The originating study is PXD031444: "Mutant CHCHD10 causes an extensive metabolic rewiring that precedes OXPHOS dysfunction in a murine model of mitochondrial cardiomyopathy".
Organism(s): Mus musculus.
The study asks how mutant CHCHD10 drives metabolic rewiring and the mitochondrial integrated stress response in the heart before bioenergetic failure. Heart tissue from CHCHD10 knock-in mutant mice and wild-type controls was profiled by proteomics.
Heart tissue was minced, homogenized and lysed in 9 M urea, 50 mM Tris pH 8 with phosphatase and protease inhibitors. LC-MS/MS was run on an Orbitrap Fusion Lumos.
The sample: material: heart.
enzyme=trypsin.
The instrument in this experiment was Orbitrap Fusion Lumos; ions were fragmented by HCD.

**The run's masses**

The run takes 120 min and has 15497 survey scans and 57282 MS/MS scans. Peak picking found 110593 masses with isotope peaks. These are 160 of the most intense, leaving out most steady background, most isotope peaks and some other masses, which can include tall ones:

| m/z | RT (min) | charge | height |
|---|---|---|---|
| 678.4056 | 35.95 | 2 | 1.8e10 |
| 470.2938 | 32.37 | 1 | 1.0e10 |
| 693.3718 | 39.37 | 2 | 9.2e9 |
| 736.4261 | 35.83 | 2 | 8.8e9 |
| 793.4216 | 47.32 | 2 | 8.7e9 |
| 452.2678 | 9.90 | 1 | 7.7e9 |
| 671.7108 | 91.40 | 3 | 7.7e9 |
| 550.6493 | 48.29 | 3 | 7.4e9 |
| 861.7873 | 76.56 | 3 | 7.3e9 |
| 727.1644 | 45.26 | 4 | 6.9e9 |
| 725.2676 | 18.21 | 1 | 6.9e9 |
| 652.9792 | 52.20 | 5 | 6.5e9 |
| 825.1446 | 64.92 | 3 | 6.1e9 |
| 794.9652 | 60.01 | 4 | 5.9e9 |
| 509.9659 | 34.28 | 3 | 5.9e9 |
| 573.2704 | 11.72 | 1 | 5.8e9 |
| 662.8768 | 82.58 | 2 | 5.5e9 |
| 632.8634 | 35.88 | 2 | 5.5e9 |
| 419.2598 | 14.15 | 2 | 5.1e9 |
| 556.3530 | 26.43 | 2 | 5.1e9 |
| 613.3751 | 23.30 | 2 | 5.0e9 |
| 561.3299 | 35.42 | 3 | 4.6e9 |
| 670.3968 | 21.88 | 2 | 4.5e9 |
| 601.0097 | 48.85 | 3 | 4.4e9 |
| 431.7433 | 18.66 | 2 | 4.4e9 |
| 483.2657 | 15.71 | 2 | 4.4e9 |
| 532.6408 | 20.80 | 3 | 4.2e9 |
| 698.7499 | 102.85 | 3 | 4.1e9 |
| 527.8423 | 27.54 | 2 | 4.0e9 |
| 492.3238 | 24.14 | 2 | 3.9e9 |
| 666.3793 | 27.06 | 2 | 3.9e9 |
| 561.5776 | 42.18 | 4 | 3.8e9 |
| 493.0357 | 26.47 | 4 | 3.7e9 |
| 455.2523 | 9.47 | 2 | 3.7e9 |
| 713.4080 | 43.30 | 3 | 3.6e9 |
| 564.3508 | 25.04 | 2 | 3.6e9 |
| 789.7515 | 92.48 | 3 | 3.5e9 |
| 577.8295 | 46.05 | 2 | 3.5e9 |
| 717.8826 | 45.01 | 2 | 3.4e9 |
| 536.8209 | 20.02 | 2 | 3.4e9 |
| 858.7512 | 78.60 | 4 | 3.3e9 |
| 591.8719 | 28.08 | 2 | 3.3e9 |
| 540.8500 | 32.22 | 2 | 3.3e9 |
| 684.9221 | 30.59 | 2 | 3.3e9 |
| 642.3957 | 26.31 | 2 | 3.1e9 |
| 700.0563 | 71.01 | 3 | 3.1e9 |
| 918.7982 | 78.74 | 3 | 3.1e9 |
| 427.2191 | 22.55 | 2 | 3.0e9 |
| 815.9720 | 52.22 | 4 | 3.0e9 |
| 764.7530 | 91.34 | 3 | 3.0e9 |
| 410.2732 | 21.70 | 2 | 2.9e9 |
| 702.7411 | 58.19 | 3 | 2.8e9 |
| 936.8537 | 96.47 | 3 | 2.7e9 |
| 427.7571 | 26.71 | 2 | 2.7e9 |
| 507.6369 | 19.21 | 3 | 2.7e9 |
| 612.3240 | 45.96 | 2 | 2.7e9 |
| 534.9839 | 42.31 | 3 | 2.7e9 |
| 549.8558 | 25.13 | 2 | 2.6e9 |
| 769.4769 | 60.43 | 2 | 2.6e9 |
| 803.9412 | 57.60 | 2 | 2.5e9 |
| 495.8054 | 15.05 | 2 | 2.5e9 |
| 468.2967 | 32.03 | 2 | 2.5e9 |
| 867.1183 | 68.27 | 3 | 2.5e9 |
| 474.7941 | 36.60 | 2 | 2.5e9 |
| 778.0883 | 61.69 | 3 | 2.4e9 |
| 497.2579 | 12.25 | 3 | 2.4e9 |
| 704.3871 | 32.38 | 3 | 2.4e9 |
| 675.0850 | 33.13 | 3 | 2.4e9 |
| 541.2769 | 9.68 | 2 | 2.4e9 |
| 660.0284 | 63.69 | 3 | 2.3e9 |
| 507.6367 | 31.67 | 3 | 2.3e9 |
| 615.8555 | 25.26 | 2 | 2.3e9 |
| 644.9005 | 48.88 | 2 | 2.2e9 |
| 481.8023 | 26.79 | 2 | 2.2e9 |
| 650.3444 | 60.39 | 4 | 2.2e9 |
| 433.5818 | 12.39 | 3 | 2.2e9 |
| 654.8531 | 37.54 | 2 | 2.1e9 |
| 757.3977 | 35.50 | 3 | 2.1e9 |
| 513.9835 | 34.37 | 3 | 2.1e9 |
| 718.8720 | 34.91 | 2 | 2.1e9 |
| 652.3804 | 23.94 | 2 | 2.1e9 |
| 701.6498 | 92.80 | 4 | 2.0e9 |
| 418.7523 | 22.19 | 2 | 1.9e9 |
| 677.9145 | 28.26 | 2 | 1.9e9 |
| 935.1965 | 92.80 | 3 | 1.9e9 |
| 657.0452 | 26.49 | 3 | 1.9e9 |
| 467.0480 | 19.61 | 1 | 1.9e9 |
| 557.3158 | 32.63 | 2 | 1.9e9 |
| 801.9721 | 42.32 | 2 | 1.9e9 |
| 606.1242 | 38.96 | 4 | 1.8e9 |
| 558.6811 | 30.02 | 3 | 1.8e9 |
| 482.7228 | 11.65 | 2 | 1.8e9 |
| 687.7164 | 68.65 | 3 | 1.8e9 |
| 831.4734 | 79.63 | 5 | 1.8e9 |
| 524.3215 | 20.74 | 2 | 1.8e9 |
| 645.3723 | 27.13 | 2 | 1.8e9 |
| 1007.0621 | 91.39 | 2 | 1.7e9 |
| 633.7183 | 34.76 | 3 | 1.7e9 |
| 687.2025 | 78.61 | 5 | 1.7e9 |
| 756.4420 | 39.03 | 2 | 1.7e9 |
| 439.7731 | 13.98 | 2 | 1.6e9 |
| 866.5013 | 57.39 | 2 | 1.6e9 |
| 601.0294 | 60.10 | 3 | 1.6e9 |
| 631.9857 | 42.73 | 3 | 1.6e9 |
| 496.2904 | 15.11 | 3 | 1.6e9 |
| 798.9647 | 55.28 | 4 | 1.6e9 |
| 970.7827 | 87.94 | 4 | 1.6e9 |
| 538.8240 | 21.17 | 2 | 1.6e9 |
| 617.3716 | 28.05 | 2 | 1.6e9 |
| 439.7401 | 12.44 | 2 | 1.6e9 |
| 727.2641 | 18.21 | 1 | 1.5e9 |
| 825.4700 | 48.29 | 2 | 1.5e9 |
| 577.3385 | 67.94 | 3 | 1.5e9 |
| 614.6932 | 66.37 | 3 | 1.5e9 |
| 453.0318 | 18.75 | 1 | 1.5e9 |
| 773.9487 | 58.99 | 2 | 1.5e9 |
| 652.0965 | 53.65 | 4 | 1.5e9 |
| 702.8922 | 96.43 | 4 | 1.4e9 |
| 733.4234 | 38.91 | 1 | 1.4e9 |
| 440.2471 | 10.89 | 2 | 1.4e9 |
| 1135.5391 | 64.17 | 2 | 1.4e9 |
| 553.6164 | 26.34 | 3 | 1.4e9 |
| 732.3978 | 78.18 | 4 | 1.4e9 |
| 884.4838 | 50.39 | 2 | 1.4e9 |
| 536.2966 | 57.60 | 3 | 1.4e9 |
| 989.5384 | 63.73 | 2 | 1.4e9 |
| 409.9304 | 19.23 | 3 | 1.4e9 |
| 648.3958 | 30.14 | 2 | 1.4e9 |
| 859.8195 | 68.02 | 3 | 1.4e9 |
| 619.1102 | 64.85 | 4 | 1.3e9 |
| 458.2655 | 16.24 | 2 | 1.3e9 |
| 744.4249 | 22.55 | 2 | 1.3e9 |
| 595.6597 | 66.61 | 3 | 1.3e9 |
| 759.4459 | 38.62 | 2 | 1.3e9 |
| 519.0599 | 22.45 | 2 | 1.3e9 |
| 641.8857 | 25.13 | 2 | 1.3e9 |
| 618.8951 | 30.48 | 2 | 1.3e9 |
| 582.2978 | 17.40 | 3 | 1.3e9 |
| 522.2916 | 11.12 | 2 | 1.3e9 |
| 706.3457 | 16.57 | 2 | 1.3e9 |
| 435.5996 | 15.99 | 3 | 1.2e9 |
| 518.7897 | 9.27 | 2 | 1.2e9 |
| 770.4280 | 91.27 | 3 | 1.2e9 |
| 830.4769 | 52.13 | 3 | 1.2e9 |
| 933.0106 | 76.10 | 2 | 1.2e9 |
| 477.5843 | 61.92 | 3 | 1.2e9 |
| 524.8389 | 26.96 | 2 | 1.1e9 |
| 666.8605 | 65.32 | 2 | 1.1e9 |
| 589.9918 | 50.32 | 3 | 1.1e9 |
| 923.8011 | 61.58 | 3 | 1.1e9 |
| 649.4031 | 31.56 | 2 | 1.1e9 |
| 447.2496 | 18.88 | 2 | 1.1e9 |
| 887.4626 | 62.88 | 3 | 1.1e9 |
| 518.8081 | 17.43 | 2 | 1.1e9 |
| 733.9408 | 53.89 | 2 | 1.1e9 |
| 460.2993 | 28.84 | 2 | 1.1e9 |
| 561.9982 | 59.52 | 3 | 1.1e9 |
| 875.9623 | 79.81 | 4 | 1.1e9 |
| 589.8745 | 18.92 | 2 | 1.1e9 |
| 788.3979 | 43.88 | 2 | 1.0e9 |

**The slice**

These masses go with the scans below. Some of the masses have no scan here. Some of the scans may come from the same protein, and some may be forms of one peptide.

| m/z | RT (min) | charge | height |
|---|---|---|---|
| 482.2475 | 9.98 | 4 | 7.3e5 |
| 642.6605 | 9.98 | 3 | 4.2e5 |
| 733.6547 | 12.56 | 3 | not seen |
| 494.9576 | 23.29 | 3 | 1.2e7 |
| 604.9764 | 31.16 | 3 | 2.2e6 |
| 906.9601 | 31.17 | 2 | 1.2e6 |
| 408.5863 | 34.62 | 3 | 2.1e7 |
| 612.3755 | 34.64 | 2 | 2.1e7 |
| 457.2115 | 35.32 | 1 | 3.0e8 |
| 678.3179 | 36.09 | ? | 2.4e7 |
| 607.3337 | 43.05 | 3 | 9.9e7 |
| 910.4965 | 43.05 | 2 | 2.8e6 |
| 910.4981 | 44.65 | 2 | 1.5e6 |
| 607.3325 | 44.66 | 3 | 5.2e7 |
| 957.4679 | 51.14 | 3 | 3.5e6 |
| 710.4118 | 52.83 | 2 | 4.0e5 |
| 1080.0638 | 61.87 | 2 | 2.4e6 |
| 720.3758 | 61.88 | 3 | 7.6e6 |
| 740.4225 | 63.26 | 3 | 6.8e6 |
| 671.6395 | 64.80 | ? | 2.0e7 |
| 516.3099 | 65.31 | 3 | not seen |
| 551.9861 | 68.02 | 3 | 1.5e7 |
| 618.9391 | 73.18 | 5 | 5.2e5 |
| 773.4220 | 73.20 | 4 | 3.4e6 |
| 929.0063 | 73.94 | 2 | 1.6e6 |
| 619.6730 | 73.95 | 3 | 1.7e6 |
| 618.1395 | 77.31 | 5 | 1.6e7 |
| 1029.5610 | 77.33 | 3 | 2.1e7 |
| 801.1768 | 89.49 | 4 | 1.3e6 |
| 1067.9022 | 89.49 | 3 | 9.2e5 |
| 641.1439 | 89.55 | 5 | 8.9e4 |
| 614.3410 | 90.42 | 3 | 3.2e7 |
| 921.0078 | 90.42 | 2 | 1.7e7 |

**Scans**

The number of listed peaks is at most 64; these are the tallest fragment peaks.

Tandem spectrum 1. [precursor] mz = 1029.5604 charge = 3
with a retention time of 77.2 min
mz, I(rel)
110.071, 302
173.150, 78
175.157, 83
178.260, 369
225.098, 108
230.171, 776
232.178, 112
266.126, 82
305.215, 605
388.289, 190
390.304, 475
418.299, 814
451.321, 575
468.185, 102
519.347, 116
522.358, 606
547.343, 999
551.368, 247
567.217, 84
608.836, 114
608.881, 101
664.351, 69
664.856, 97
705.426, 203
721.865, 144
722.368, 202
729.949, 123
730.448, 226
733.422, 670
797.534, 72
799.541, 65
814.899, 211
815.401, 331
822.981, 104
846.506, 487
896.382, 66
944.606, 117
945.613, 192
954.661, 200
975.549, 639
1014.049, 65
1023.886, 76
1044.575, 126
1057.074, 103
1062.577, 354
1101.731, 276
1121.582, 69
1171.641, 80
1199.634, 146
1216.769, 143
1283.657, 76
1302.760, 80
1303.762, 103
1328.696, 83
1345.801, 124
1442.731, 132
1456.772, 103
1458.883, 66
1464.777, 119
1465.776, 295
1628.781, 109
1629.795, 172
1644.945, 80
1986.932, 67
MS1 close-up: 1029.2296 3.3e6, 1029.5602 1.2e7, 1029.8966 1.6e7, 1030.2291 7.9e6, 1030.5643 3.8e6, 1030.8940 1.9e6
Putative peptide: [+304.2071]-IEWLESHQDADIEDFK[+304.2071]AK[+304.2071] (firm, 99%)
Protein: Endoplasmic reticulum chaperone BiP (Hspa5, P20029)
Fragment ions:
imm H: 110.071
internal-SH: 225.098
internal-HQ: 266.126
tag ion: 305.215
a1: 390.304
b1: 418.299
y1: 451.321
internal-SHQD: 468.185
a2: 519.347
y2: 522.358
b2: 547.343
y4++: 551.368
y5++: 608.881
b8++: 664.351
b8++ isotope: 664.856
a3: 705.426
b9++: 721.865
b9++ isotope: 722.368
y7++: 729.949
b3: 733.422
b11++: 814.899
b11++ isotope: 815.401
y9++: 822.981
b4: 846.506
y3: 954.661
b5: 975.549
parent-NH3+++: 1023.886
b6-H2O: 1044.575
b6: 1062.577
y4: 1101.731
a7: 1171.641
b7: 1199.634
y6: 1345.801
b9: 1442.731
y7: 1458.883
b11: 1628.781
b11 isotope: 1629.795
y9: 1644.945

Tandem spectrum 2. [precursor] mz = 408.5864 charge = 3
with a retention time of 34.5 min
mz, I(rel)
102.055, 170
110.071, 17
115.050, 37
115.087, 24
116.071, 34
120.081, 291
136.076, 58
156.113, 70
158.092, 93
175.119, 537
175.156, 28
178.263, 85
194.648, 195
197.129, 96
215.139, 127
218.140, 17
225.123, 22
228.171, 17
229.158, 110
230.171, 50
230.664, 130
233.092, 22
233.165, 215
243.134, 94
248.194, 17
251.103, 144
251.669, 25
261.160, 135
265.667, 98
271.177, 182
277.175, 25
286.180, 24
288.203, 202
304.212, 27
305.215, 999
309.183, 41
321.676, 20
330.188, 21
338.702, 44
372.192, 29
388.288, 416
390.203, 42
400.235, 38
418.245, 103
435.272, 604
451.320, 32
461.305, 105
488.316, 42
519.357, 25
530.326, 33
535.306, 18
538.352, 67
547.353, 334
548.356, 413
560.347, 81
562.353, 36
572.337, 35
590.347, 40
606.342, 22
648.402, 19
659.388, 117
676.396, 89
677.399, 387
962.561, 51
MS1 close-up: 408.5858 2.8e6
Putative peptide: NK[+304.2071]EIFLR (firm, 98%)
Protein: Heat shock protein HSP 90-alpha (Hsp90aa1, P07901) (or a close relative)
Fragment ions:
imm E: 102.055
imm F: 120.081
y1-NH3: 158.092
y1: 175.119
internal-EI-CO: 215.139
y3++: 218.140
internal-EI-H2O: 225.123
internal-IF-CO: 233.165
internal-EI: 243.134
internal-IF: 261.160
b2-NH3++: 265.667
y2-NH3: 271.177
y2: 288.203
tag ion: 305.215
b3-NH3++: 330.188
b3++: 338.702
internal-EIF-H2O: 372.192
internal-EIF: 390.203
y3-NH3: 418.245
y3: 435.272
a2: 519.357
b2-NH3: 530.326
b2: 547.353
y4: 548.356
internal-K[+304.2071]E: 562.353
a3: 648.402
y5-H2O: 659.388
b3: 676.396
y5: 677.399

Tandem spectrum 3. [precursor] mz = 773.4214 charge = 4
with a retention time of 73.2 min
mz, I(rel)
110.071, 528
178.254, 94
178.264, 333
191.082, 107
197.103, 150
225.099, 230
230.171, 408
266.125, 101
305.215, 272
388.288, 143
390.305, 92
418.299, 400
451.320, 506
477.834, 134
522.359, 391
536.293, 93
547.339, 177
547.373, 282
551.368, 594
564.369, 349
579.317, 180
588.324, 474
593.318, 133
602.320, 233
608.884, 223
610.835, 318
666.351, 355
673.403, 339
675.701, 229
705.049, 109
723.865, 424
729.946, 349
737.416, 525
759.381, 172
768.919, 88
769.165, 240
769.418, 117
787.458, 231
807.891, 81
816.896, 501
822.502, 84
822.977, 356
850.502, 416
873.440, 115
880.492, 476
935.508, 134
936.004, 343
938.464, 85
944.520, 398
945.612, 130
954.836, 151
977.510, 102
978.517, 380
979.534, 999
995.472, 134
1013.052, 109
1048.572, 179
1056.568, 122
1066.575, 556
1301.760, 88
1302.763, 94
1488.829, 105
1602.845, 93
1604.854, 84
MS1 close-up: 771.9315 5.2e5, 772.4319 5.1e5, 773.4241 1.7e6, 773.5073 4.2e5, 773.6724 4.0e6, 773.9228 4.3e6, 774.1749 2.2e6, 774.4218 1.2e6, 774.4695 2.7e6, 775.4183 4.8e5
Relative to scan 1, this peptide measures about 4.00 Da heavier. The peaks in common include scan 1's b1, b2, y1, y2, y4++, y5++, y7++ and y9++. Shifted by that mass, divided by the ion's charge: that scan's b3 to 737.416, b4 to 850.502, b5 to 979.534, b6 to 1066.575, b8++ to 666.351.
Putative peptide: [+304.2071]-IEW[+3.9949]LESHQDADIEDFK[+304.2071]AK[+304.2071] (good, 90%)
Protein: Endoplasmic reticulum chaperone BiP (Hspa5, P20029)
Fragment ions:
imm H: 110.071
internal-SH-CO: 197.103
internal-SH: 225.099
internal-HQ: 266.125
tag ion: 305.215
a1: 390.305
b1: 418.299
y1: 451.320
y3++: 477.834
y2: 522.359
b2: 547.339
y4++: 551.368
b7-H2O++: 593.318
b7++: 602.320
y5++: 608.884
b8++: 666.351
y6++: 673.403
y12+++: 675.701
b9++: 723.865
y7++: 729.946
b3: 737.416
b10++: 759.381
parent-H2O++++: 768.919
parent-NH3++++: 769.165
parent-NH3++++ isotope: 769.418
y8++: 787.458
b11-H2O++: 807.891
b11++: 816.896
a4: 822.502
y9++: 822.977
b4: 850.502
b12++: 873.440
y10++: 880.492
y11-H2O++: 935.508
y11-NH3++: 936.004
y11++: 944.520
b5: 979.534
b14++: 995.472
y12++: 1013.052
b6-H2O: 1048.572
y13++: 1056.568
b6: 1066.575

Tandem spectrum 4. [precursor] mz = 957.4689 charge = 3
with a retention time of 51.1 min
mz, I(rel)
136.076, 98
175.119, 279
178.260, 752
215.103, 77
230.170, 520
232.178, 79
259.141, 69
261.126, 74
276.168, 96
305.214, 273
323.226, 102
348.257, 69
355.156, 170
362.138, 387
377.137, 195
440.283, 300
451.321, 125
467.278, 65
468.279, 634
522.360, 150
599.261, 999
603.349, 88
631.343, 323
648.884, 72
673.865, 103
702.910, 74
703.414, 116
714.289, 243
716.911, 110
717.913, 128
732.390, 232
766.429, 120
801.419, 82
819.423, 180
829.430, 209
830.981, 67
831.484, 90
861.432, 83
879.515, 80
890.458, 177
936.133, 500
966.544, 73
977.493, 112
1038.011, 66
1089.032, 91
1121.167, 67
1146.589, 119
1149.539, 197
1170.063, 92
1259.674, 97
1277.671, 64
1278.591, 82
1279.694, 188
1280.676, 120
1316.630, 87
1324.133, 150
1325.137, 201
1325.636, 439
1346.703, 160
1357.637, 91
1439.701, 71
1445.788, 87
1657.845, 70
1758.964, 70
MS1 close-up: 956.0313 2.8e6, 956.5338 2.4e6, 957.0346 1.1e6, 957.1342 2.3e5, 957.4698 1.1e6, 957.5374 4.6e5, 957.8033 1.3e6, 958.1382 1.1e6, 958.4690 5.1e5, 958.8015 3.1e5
Putative peptide: [+304.2071]-YYTSASGDEM[+15.9949]VSLK[+304.2071]DYC[+57.0215]TR (firm, 99%)
Protein: Heat shock protein HSP 90-alpha (Hsp90aa1, P07901)
Fragment ions:
imm Y: 136.076
y1: 175.119
y2-NH3: 259.141
y2: 276.168
tag ion: 305.214
a1: 440.283
b1: 468.279
y4: 599.261
a2: 603.349
b2: 631.343
y8++: 673.865
y5: 714.289
b3: 732.390
b4-H2O: 801.419
b4: 819.423
y11-CH4SO++: 829.430
y11++: 861.432
b5: 890.458
parent-CH4SO+++: 936.133
b6: 977.493
y6: 1146.589
b8: 1149.539
y7: 1259.674
b9: 1278.591
y8: 1346.703
y9: 1445.788

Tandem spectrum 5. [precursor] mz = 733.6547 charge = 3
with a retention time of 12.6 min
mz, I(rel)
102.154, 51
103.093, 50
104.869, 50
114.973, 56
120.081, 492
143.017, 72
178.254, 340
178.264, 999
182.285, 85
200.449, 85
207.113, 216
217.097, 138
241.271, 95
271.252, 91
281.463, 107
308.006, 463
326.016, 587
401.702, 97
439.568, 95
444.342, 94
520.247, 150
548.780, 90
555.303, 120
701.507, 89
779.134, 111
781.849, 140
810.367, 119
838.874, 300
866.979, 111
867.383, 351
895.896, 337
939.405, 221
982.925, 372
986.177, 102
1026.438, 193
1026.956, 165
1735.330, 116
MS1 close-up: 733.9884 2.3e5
Putative peptide: unknown

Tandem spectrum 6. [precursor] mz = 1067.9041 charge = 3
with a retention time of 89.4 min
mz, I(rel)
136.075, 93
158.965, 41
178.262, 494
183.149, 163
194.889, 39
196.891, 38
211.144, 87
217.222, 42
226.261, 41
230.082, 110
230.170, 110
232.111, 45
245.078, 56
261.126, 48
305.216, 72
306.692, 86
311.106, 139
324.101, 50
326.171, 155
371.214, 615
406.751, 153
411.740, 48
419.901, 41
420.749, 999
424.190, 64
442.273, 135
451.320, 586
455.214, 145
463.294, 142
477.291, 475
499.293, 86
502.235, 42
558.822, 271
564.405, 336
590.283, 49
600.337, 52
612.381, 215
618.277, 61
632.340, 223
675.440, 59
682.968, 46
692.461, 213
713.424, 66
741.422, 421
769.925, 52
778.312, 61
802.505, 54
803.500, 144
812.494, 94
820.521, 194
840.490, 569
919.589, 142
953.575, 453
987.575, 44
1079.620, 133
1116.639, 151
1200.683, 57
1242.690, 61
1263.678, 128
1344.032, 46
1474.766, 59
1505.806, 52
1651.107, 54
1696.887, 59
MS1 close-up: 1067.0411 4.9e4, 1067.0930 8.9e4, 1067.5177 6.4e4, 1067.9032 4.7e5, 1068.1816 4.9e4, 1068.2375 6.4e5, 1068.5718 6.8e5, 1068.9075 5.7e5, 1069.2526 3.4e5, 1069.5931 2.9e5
Putative peptide: [+304.2071]-HGLEVIYM[+15.9949]IEPIDEYC[+57.0215]VQQLK[+304.2071] (firm, 99%)
Protein: Heat shock protein HSP 90-alpha (Hsp90aa1, P07901)
Fragment ions:
imm Y: 136.075
internal-PI-CO: 183.149
internal-PI: 211.144
internal-DE: 245.078
internal-M[+15.9949]I: 261.126
tag ion: 305.216
b3++: 306.692
internal-YM[+15.9949]: 311.106
internal-YC[+57.0215]: 324.101
internal-PID: 326.171
b4++: 371.214
b5-H2O++: 411.740
b5++: 420.749
internal-IYM[+15.9949]: 424.190
b1: 442.273
y1: 451.320
internal-EPID: 455.214
b6++: 477.291
b2: 499.293
b7++: 558.822
y2: 564.405
b3: 612.381
internal-PIDEY: 618.277
b8++: 632.340
y3-NH3: 675.440
y3: 692.461
a4: 713.424
b4: 741.422
internal-PIDEYC[+57.0215]: 778.312
y4-H2O: 802.505
y4-NH3: 803.500
a5: 812.494
y4: 820.521
b5: 840.490
y5: 919.589
b6: 953.575
y6: 1079.620
b7: 1116.639
y7: 1242.690
b8: 1263.678
b10: 1505.806
y11: 1696.887

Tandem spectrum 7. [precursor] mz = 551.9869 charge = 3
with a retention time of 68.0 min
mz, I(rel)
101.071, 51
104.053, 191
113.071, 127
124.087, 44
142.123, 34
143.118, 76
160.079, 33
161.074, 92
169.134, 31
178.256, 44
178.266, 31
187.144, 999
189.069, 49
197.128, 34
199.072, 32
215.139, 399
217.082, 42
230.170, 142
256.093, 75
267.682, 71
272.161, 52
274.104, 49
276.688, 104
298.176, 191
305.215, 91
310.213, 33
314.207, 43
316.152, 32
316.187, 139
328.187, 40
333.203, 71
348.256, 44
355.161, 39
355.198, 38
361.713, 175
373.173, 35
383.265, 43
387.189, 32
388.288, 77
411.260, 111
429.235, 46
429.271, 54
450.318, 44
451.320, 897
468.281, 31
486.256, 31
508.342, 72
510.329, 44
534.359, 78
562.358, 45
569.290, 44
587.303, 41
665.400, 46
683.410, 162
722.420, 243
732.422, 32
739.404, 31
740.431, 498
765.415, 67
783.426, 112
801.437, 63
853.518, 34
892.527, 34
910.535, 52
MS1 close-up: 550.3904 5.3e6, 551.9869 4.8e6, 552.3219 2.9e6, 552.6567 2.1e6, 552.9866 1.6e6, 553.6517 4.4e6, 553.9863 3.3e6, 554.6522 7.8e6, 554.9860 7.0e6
Putative peptide: TLTIVDTGIGMTK[+304.2071] (tentative, 50%) / TLTLVDTGIGMTK[+304.2071] (tentative, 50%)
Protein: Heat shock protein HSP 90-alpha (Hsp90aa1, P07901) (or a close relative)
Fragment ions for the leading candidate:
imm M: 104.053
internal-GM-CO: 161.074
a2: 187.144
internal-GM: 189.069
b2-H2O: 197.128
internal-DT-H2O: 199.072
b2: 215.139
internal-DT: 217.082
internal-DTG-H2O: 256.093
y2-H2O++: 267.682
internal-TGI: 272.161
internal-DTG: 274.104
y2++: 276.688
b3-H2O: 298.176
tag ion: 305.215
internal-TIV: 314.207
internal-VDT: 316.152
b3: 316.187
internal-IVD: 328.187
y3-H2O++: 333.203
y4-H2O++: 361.713
internal-VDTG: 373.173
internal-DTGI: 387.189
b4-H2O: 411.260
internal-TIVD: 429.235
b4: 429.271
y1: 451.320
b5-H2O: 510.329
y2-H2O: 534.359
y3-H2O: 665.400
y3: 683.410
y4-H2O: 722.420
y4: 740.431
b8-H2O: 783.426
b8: 801.437
y5: 853.518
y6-H2O: 892.527
y6: 910.535

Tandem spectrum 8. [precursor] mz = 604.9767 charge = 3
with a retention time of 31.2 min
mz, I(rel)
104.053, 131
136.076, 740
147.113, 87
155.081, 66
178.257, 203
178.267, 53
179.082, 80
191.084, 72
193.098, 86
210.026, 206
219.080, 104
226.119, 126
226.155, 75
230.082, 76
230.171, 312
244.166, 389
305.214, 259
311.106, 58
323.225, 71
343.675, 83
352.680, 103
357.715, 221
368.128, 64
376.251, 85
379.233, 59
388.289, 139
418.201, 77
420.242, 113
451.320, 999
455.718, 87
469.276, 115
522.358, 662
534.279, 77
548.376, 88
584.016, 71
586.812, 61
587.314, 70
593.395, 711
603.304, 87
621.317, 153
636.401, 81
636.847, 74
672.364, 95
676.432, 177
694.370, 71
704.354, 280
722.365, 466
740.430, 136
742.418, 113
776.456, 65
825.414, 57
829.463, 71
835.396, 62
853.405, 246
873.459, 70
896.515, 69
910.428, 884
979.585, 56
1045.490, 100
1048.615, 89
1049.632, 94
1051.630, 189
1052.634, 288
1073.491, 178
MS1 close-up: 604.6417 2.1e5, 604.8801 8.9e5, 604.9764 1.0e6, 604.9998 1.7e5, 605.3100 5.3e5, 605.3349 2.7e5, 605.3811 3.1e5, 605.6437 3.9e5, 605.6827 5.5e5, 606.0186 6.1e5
Putative peptide: [+304.2071]-DNSTMGYM[+15.9949]AAK[+304.2071] (firm, 99%)
Protein: Heat shock protein HSP 90-alpha (Hsp90aa1, P07901)
Fragment ions:
imm M: 104.053
imm Y: 136.076
internal-M[+15.9949]A-CO: 191.084
internal-M[+15.9949]A: 219.080
tag ion: 305.214
internal-YM[+15.9949]: 311.106
internal-GYM[+15.9949]: 368.128
b1: 420.242
y1: 451.320
y2: 522.358
y3: 593.395
b3-H2O: 603.304
b3: 621.317
y4-CH4SO: 676.432
a4: 694.370
b4-H2O: 704.354
b4: 722.365
y4: 740.430
a5: 825.414
b5-H2O: 835.396
b5: 853.405
y6-CH4SO: 896.515
b6: 910.428
a7: 1045.490
b7: 1073.491

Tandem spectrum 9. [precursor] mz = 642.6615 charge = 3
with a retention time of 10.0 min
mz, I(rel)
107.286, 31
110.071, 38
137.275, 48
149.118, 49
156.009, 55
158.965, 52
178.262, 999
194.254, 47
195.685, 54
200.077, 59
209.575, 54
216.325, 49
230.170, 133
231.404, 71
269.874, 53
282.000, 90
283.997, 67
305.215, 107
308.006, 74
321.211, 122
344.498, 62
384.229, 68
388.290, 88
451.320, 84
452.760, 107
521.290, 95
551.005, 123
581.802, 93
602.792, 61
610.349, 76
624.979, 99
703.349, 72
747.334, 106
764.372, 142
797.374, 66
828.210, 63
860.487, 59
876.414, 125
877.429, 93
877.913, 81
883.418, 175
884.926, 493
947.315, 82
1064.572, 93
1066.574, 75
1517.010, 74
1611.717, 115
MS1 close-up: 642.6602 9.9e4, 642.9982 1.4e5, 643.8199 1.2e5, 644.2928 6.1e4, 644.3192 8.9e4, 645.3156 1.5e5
Putative peptide: [+304.2071]-TDQDEEHC[+57.0215]RK[+304.2071] (firm, 98%)
Protein: Proteasomal ubiquitin receptor ADRM1 (Adrm1, Q9JKV1)
Fragment ions:
imm H: 110.071
tag ion: 305.215
y3++: 384.229
y1: 451.320
y4++: 452.760
b2: 521.290
y6++: 581.802
y8++: 703.349
b4: 764.372

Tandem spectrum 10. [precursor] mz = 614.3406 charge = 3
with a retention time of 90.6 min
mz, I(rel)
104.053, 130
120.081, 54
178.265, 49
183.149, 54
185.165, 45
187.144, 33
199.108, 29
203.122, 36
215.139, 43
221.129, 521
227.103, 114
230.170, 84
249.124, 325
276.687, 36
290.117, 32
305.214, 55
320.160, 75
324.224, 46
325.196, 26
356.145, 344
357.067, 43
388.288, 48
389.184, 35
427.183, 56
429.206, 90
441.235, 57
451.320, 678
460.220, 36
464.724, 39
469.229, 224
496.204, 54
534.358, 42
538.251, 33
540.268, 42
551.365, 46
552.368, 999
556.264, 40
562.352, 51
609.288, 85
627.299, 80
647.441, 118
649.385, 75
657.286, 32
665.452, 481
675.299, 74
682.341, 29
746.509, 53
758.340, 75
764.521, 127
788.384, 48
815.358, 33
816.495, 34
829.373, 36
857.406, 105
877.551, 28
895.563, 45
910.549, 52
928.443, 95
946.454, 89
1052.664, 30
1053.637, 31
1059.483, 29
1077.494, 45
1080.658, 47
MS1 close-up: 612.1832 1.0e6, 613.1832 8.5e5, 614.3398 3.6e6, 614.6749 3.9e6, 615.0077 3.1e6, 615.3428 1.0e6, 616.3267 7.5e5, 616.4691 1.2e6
Putative peptide: TFAPEEISAMVLTK[+304.2071] (firm, 99%)
Protein: Endoplasmic reticulum chaperone BiP (Hspa5, P20029)
Fragment ions:
imm M: 104.053
imm F: 120.081
internal-LT-CO: 187.144
internal-PE-CO: 199.108
internal-LT: 215.139
a2: 221.129
internal-PE: 227.103
b2: 249.124
y2++: 276.687
internal-SAM: 290.117
tag ion: 305.214
b3: 320.160
y3-H2O++: 324.224
internal-PEE: 356.145
internal-SAMV: 389.184
internal-APEE: 427.183
y1: 451.320
internal-PEEI: 469.229
y2-H2O: 534.358
y2: 552.368
internal-PEEIS: 556.264
internal-PEEISA: 627.299
y3-H2O: 647.441
b6-H2O: 657.286
y3: 665.452
b6: 675.299
y4-H2O: 746.509
y4: 764.521
b7: 788.384
b8-H2O: 857.406
y5-H2O: 877.551
y5: 895.563
b9-H2O: 928.443
b9: 946.454
y7: 1053.637
b10-H2O: 1059.483
b10: 1077.494

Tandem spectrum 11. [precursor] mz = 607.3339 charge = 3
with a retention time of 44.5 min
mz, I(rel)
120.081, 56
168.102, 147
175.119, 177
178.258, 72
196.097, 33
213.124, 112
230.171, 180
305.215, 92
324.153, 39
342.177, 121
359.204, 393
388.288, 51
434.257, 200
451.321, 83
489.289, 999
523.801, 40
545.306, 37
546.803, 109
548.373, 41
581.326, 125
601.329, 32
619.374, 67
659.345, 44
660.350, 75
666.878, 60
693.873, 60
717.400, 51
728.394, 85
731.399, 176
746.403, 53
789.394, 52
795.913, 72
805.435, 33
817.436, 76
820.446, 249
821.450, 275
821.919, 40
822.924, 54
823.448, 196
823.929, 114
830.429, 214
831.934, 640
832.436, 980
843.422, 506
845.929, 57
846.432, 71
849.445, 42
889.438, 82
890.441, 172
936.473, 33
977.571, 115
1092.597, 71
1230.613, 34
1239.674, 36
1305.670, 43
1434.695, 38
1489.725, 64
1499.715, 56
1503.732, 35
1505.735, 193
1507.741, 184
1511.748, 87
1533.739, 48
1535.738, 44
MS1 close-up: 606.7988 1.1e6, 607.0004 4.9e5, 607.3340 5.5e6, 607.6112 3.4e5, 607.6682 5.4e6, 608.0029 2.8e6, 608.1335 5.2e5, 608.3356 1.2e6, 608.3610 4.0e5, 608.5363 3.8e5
Putative peptide: [+304.2071]-EFFN[+0.9840]GK[+304.2071]EPSR (firm, 99%)
Protein: Endoplasmic reticulum chaperone BiP (Hspa5, P20029)
Fragment ions:
imm F: 120.081
y1: 175.119
tag ion: 305.215
y3-NH3: 342.177
y3: 359.204
b1: 434.257
y6++: 489.289
y7++: 546.803
b2: 581.326
parent-H2O+++: 601.329
internal-GK[+304.2071]E: 619.374
b6++: 666.878
y9++: 693.873
b3: 728.394
b7++: 731.399
b9++: 823.448
b4: 843.422
y6: 977.571
y7: 1092.597
y8: 1239.674

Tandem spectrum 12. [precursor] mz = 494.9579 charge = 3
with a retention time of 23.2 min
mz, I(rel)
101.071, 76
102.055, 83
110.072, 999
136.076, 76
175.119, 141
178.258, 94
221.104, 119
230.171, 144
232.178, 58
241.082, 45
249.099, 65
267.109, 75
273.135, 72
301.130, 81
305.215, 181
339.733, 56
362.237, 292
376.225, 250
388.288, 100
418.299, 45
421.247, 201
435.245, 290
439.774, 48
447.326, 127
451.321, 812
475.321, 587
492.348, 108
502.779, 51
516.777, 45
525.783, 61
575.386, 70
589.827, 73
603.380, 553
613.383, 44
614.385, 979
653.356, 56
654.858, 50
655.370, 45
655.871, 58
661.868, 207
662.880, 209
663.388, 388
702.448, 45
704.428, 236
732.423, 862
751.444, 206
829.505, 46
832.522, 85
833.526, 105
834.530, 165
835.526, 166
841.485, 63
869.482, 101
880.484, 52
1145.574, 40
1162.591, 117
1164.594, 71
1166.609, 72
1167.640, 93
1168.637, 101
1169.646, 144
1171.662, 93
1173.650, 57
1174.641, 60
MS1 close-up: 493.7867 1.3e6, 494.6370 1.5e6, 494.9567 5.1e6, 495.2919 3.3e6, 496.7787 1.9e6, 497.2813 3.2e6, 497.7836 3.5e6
Putative peptide: [+304.2071]-GIQEHYK[+304.2071] (firm, 99%)
Protein: LYR motif-containing protein 9 (Lyrm9, Q3UN90)
Fragment ions:
imm Q: 101.071
imm E: 102.055
imm H: 110.072
imm Y: 136.076
internal-EH-H2O: 249.099
internal-EH: 267.109
internal-HY-CO: 273.135
internal-HY: 301.130
tag ion: 305.215
b1: 362.237
y3++: 376.225
b5++: 435.245
a2: 447.326
y1: 451.321
b2: 475.321
b6++: 516.777
a3: 575.386
b3: 603.380
y2: 614.385
a4: 704.428
b4: 732.423
y3: 751.444
a5: 841.485
b5: 869.482
y4: 880.484

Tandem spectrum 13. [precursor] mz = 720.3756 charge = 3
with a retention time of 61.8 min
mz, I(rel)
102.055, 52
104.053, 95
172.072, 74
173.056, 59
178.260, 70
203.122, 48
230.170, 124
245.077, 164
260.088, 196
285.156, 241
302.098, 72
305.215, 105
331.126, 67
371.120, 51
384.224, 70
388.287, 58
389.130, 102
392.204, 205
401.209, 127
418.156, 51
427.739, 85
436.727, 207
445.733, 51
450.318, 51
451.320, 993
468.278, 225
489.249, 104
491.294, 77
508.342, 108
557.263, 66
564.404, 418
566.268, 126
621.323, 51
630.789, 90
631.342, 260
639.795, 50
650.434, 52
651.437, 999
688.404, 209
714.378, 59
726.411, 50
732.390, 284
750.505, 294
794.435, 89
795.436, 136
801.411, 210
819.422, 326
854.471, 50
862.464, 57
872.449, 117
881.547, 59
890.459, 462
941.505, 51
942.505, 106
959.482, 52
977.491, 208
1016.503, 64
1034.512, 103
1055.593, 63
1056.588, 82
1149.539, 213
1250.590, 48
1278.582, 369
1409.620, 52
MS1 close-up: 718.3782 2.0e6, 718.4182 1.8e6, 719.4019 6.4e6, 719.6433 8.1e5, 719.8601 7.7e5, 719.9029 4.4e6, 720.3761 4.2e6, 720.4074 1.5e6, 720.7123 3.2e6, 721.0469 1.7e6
Relative to scan 4, this peptide measures about 711.28 Da lighter. Recurring here: that scan's b1, b2, b3, b4, b5, b6, b8 and b9.
Putative peptide: [+304.2071]-YYTSASGDEMVSLK[+304.2071] (good, 90%)
Protein: Heat shock protein HSP 90-alpha (Hsp90aa1, P07901)
Fragment ions:
imm E: 102.055
imm M: 104.053
internal-GD: 173.056
internal-DE: 245.077
internal-SGD: 260.088
internal-GDE: 302.098
tag ion: 305.215
internal-ASGD: 331.126
internal-SGDE: 389.130
y1: 451.320
b1: 468.278
y2: 564.404
b2: 631.342
y3: 651.437
y11++: 714.378
b3: 732.390
y4: 750.505
b4-H2O: 801.411
b4: 819.422
a5: 862.464
b5-H2O: 872.449
y5: 881.547
b5: 890.459
b6-H2O: 959.482
b6: 977.491
b7-H2O: 1016.503
b7: 1034.512
b8: 1149.539
a9: 1250.590
b9: 1278.582
b10: 1409.620

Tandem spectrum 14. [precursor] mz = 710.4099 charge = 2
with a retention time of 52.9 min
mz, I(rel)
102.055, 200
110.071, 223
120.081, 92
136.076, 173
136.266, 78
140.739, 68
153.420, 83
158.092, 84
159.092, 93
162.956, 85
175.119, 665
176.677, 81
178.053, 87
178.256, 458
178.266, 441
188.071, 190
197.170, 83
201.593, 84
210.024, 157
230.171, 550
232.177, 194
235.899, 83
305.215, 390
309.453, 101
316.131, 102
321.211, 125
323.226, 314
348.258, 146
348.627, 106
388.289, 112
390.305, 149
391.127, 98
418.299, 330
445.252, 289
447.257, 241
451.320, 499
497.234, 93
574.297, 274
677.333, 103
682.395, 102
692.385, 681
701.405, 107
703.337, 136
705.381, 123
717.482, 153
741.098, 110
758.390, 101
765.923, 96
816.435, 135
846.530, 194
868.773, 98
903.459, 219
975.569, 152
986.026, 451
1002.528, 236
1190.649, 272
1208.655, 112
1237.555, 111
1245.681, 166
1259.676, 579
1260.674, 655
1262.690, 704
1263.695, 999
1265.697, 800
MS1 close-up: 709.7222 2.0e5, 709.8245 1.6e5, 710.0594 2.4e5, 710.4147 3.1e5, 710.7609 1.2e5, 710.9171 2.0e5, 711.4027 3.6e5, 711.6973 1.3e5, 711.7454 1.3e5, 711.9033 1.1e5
Putative peptide: [+304.2071]-LVSLEEAQAR (firm, 99%)
Protein: Rho GTPase-activating protein 31 (Arhgap31, A6X8Z5)
Fragment ions:
imm E: 102.055
y1-NH3: 158.092
y1: 175.119
tag ion: 305.215
a1: 390.305
b1: 418.299
y4: 445.252
y5: 574.297
parent-H2O++: 701.405
y6: 703.337
b4: 717.482
y7: 816.435
b5: 846.530
y8: 903.459
b6: 975.569
y9: 1002.528
b9: 1245.681

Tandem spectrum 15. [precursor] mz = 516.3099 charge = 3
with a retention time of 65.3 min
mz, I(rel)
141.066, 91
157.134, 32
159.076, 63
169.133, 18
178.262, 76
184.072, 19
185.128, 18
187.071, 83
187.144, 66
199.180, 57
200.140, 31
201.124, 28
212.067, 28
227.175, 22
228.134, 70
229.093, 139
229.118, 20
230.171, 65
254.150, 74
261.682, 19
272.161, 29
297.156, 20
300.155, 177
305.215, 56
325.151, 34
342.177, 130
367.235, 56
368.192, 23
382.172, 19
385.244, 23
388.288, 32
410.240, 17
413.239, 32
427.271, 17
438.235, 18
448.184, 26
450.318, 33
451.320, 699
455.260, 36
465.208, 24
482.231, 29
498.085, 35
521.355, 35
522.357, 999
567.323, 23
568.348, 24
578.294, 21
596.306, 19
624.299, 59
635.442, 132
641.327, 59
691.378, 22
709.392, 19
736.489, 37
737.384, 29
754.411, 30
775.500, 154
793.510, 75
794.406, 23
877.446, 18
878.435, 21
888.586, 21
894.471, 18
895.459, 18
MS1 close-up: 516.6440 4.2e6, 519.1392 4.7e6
Putative peptide: ADLINNLGTIAK[+304.2071] (firm, 99%)
Protein: Heat shock protein HSP 90-alpha (Hsp90aa1, P07901) (or a close relative)
Fragment ions:
internal-IA-CO: 157.134
a2: 159.076
internal-IA: 185.128
b2: 187.071
internal-LI-CO: 199.180
internal-IN-CO: 200.140
internal-DL-CO: 201.124
internal-LI: 227.175
internal-IN: 228.134
internal-NN: 229.093
internal-DL: 229.118
y2++: 261.682
a3: 272.161
b3: 300.155
tag ion: 305.215
internal-INN: 342.177
a4: 385.244
b4: 413.239
y1: 451.320
internal-LINN: 455.260
y2: 522.357
b6-NH3: 624.299
y3: 635.442
b6: 641.327
y4: 736.489
b7-NH3: 737.384
b7: 754.411
y5-H2O: 775.500
y5: 793.510
b8-NH3: 794.406
y6-H2O: 888.586
b9-H2O: 894.471
b9-NH3: 895.459

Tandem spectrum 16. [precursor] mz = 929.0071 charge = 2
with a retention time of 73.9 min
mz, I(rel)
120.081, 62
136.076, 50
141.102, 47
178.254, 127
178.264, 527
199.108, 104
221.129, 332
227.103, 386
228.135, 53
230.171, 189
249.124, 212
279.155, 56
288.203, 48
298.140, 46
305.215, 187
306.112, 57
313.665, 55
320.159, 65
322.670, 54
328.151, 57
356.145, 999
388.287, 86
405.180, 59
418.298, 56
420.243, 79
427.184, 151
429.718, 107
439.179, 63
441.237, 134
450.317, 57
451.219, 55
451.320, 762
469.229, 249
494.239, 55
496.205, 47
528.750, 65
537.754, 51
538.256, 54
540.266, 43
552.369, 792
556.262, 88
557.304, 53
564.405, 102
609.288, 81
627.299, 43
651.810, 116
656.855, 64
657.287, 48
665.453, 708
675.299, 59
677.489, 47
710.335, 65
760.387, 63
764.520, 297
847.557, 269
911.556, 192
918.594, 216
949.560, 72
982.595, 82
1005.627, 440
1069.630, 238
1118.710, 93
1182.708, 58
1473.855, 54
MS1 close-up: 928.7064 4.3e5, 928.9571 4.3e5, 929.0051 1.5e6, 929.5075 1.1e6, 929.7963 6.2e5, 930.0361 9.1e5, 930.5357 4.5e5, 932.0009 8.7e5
Compared with scan 10, this peptide measures about 16.00 Da heavier. Shared peaks include that scan's b2, b3, b6, y1, y2, y3 and y4. Shifted by that mass: that scan's y5 to 911.556, y7 to 1069.630.
Putative peptide: TFAPEEISAM[+15.9949]VLTK[+304.2071] (firm, 99%)
Protein: Endoplasmic reticulum chaperone BiP (Hspa5, P20029)
Fragment ions:
imm F: 120.081
a2: 221.129
b2: 249.124
internal-APE: 298.140
tag ion: 305.215
internal-SAM[+15.9949]: 306.112
b3: 320.159
internal-PEE: 356.145
internal-SAM[+15.9949]V: 405.180
internal-APEE: 427.184
y1: 451.320
internal-PEEI: 469.229
y2: 552.369
internal-PEEIS: 556.262
internal-PEEISA: 627.299
b6-H2O: 657.287
y3: 665.453
b6: 675.299
y4: 764.520
y5-CH4SO: 847.557
y5: 911.556
y6-CH4SO: 918.594
y6: 982.595
y7-CH4SO: 1005.627
y7: 1069.630
y8-CH4SO: 1118.710
y8: 1182.708
y11-CH4SO: 1473.855

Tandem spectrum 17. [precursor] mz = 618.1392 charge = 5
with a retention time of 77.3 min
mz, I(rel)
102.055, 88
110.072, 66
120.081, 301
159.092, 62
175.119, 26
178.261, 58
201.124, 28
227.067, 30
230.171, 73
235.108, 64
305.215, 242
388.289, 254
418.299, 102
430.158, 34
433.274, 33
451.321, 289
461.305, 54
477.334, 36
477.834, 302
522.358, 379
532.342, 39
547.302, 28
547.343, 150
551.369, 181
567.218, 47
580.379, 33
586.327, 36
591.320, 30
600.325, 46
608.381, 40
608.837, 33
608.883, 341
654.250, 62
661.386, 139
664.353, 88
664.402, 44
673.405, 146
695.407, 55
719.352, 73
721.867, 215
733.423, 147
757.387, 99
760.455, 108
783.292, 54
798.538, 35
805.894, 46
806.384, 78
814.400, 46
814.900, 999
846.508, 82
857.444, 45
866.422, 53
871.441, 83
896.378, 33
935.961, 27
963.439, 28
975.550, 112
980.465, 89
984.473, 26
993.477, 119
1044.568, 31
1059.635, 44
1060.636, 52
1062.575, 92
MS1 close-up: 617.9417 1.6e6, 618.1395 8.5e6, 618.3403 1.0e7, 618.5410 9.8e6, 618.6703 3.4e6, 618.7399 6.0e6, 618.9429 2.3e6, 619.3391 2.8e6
The same neutral mass as scan 1, at another charge and at about the same time. Recurring here: scan 1's b6, b8++, b9++, b11++, y1, y2, y4++ and y5++.
Putative peptide: [+304.2071]-IEWLESHQDADIEDFK[+304.2071]AK[+304.2071] (firm, 99%)
Protein: Endoplasmic reticulum chaperone BiP (Hspa5, P20029)
Fragment ions:
imm E: 102.055
imm H: 110.072
imm F: 120.081
imm W: 159.092
tag ion: 305.215
b1: 418.299
internal-QDAD: 430.158
y1: 451.321
y3++: 477.834
y2: 522.358
b2: 547.343
y4++: 551.369
internal-FK[+304.2071]: 580.379
b7-H2O++: 591.320
b7++: 600.325
y5++: 608.883
b8++: 664.353
y6-H2O++: 664.402
y6++: 673.405
internal-DFK[+304.2071]: 695.407
b9++: 721.867
b3: 733.423
b10++: 757.387
b11-H2O++: 805.894
b11-NH3++: 806.384
b11++: 814.900
b4: 846.508
b12++: 871.441
b13++: 935.961
b5: 975.550
b14-H2O++: 984.473
b14++: 993.477
b6-H2O: 1044.568
b6: 1062.575

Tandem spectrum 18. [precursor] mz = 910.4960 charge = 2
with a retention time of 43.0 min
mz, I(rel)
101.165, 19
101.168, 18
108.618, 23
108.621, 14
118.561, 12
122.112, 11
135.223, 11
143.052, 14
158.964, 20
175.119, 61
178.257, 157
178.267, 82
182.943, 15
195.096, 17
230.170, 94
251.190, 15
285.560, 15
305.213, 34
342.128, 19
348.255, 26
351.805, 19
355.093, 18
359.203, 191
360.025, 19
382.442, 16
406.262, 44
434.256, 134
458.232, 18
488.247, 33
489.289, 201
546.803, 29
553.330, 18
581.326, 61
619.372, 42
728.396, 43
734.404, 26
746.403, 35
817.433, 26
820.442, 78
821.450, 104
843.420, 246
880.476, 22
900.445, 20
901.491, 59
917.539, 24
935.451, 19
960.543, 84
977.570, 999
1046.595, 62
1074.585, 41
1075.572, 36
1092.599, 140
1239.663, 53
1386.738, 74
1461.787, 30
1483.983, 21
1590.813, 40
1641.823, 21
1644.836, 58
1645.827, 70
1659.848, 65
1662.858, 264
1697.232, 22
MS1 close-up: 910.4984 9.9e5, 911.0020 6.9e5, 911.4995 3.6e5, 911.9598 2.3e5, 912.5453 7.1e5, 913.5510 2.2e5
The same neutral mass as scan 11, at another charge, but 2 min earlier. Recurring here: scan 11's b4, y1, y3, y6, y6++, y7, y7++ and y8.
Putative peptide: [+304.2071]-EFFN[+0.9840]GK[+304.2071]EPSR (firm, 99%)
Protein: Endoplasmic reticulum chaperone BiP (Hspa5, P20029)
Fragment ions:
y1: 175.119
tag ion: 305.213
y3: 359.203
a1: 406.262
b1: 434.256
y4: 488.247
y6++: 489.289
y7++: 546.803
a2: 553.330
b2: 581.326
internal-GK[+304.2071]E: 619.372
b3: 728.396
internal-N[+0.9840]GK[+304.2071]E: 734.404
b4: 843.420
b5: 900.445
parent-H2O++: 901.491
y6-NH3: 960.543
y6: 977.570
y7-H2O: 1074.585
y7-NH3: 1075.572
y7: 1092.599
y8: 1239.663
y9: 1386.738
b7: 1461.787

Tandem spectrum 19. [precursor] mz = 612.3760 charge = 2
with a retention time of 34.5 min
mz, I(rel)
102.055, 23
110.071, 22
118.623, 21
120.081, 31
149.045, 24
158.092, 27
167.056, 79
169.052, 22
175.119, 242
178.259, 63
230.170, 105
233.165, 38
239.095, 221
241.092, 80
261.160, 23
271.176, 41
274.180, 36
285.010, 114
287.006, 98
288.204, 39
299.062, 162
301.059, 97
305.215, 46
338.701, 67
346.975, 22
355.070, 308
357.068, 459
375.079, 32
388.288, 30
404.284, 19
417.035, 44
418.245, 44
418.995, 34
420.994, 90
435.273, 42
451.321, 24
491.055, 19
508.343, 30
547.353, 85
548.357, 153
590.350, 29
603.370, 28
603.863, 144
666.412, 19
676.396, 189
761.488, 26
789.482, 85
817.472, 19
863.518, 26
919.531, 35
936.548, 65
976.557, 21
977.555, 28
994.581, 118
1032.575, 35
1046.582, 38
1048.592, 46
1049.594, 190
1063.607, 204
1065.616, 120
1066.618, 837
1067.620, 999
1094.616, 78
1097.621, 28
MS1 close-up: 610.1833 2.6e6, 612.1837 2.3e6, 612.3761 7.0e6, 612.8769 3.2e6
The same neutral mass as scan 2, at another charge and at about the same time. Shared peaks include scan 2's b2, b3, y1, y2, y3 and y4.
Putative peptide: NK[+304.2071]EIFLR (firm, 98%)
Protein: Heat shock protein HSP 90-alpha (Hsp90aa1, P07901) (or a close relative)
Fragment ions:
imm E: 102.055
imm F: 120.081
y1-NH3: 158.092
y1: 175.119
y2-NH3: 271.176
y2: 288.204
tag ion: 305.215
y3-NH3: 418.245
y3: 435.273
b2: 547.353
y4: 548.357
parent-H2O++: 603.370
parent-NH3++: 603.863
b3: 676.396
a4: 761.488
b4: 789.482
b5-NH3: 919.531
b5: 936.548

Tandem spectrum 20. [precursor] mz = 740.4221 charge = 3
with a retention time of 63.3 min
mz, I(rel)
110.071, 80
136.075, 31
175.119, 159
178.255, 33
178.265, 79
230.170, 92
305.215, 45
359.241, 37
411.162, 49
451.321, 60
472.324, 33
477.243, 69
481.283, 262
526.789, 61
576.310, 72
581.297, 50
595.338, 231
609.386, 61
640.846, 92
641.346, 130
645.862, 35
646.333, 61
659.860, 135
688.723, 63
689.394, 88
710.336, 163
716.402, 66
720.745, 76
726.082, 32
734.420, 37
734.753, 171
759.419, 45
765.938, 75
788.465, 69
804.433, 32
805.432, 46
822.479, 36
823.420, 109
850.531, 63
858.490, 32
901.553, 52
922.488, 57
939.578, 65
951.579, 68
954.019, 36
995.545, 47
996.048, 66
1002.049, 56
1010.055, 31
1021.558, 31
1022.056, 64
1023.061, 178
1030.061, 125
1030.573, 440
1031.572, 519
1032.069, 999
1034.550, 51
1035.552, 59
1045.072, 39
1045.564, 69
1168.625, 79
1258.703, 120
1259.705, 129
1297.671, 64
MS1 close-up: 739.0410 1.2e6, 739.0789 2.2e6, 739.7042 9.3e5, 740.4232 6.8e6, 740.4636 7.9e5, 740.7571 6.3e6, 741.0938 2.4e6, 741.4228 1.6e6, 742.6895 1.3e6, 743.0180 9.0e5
Putative peptide: [+304.2071]-K[+304.2071]SDIDEIVLVGGSTR with a sodium ion in place of a proton (+21.982 Da) (unlocalised) (good, 90%)
Protein: Endoplasmic reticulum chaperone BiP (Hspa5, P20029)
Fragment ions:
y1: 175.119
tag ion: 305.215
y5: 477.243
y6: 576.310
b5++: 595.338
y12++: 640.846
y12++ isotope: 641.346
b6++: 659.860
y7: 689.394
b7++: 716.402
parent-H2O+++: 734.420
parent-NH3+++: 734.753
b8++: 765.938
y8: 788.465
b9++: 822.479
y9: 901.553
b3: 939.578

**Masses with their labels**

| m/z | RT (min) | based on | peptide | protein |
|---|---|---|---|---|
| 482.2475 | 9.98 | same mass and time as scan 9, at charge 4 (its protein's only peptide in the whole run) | [+304.2071]-TDQDEEHC[+57.0215]RK[+304.2071] | Adrm1 (rests on one peptide) |
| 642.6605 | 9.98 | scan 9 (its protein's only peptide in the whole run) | [+304.2071]-TDQDEEHC[+57.0215]RK[+304.2071] | Adrm1 (rests on one peptide) |
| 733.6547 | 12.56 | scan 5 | no label | - |
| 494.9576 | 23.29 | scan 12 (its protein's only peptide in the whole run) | [+304.2071]-GIQEHYK[+304.2071] | Lyrm9 (rests on one peptide) |
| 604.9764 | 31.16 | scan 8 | [+304.2071]-DNSTMGYM[+15.9949]AAK[+304.2071] | Hsp90aa1 |
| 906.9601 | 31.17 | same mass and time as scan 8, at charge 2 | [+304.2071]-DNSTMGYM[+15.9949]AAK[+304.2071] | Hsp90aa1 |
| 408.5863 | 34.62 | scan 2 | NK[+304.2071]EIFLR | Hsp90aa1 (or a close relative) |
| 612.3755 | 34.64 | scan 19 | NK[+304.2071]EIFLR | Hsp90aa1 (or a close relative) |
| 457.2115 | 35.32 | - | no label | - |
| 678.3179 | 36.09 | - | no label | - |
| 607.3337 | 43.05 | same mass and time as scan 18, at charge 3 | [+304.2071]-EFFN[+0.9840]GK[+304.2071]EPSR | Hspa5 |
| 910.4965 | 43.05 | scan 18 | [+304.2071]-EFFN[+0.9840]GK[+304.2071]EPSR | Hspa5 |
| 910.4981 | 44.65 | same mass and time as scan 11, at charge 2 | [+304.2071]-EFFN[+0.9840]GK[+304.2071]EPSR | Hspa5 |
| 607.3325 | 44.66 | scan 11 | [+304.2071]-EFFN[+0.9840]GK[+304.2071]EPSR | Hspa5 |
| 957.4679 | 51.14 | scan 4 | [+304.2071]-YYTSASGDEM[+15.9949]VSLK[+304.2071]DYC[+57.0215]TR | Hsp90aa1 |
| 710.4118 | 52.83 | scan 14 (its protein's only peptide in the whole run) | [+304.2071]-LVSLEEAQAR | Arhgap31 (rests on one peptide) |
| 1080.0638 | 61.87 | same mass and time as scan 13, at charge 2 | [+304.2071]-YYTSASGDEMVSLK[+304.2071] | Hsp90aa1 |
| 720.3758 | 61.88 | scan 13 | [+304.2071]-YYTSASGDEMVSLK[+304.2071] | Hsp90aa1 |
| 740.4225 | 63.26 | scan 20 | [+304.2071]-K[+304.2071]SDIDEIVLVGGSTR + a sodium ion in place of a proton (+21.982 Da) (site open) | Hspa5 |
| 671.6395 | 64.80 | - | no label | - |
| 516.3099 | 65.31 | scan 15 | ADLINNLGTIAK[+304.2071] | Hsp90aa1 (or a close relative) |
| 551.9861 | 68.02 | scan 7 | TLTIVDTGIGMTK[+304.2071] (I or L uncertain) | Hsp90aa1 (or a close relative) |
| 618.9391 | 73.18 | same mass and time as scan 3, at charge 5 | [+304.2071]-IEW[+3.9949]LESHQDADIEDFK[+304.2071]AK[+304.2071] | Hspa5 |
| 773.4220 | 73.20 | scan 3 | [+304.2071]-IEW[+3.9949]LESHQDADIEDFK[+304.2071]AK[+304.2071] | Hspa5 |
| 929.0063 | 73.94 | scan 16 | TFAPEEISAM[+15.9949]VLTK[+304.2071] | Hspa5 |
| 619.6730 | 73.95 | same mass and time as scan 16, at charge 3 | TFAPEEISAM[+15.9949]VLTK[+304.2071] | Hspa5 |
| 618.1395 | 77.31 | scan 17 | [+304.2071]-IEWLESHQDADIEDFK[+304.2071]AK[+304.2071] | Hspa5 |
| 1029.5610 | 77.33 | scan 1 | [+304.2071]-IEWLESHQDADIEDFK[+304.2071]AK[+304.2071] | Hspa5 |
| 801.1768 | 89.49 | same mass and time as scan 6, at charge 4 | [+304.2071]-HGLEVIYM[+15.9949]IEPIDEYC[+57.0215]VQQLK[+304.2071] | Hsp90aa1 |
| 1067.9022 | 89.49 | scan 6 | [+304.2071]-HGLEVIYM[+15.9949]IEPIDEYC[+57.0215]VQQLK[+304.2071] | Hsp90aa1 |
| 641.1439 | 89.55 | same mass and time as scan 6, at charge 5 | [+304.2071]-HGLEVIYM[+15.9949]IEPIDEYC[+57.0215]VQQLK[+304.2071] | Hsp90aa1 |
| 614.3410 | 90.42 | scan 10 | TFAPEEISAMVLTK[+304.2071] | Hspa5 |
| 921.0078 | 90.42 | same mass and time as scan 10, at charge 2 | TFAPEEISAMVLTK[+304.2071] | Hspa5 |

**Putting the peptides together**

- Scans 1, 3, 10, 11, 16, 17, 18 and 20: 4 peptides of Endoplasmic reticulum chaperone BiP (Hspa5, P20029). These scans cover residues 140-153, 354-368, 378-387 and 603-620 of its 655 residues.
- Scans 2, 4, 6, 7, 8, 13, 15 and 19: 7 peptides of Heat shock protein HSP 90-alpha (Hsp90aa1, P07901). These scans cover residues 40-46, 88-112, 466-484, 515-535 and 622-632 of its 733 residues. 3 of the peptides could also come from a close relative.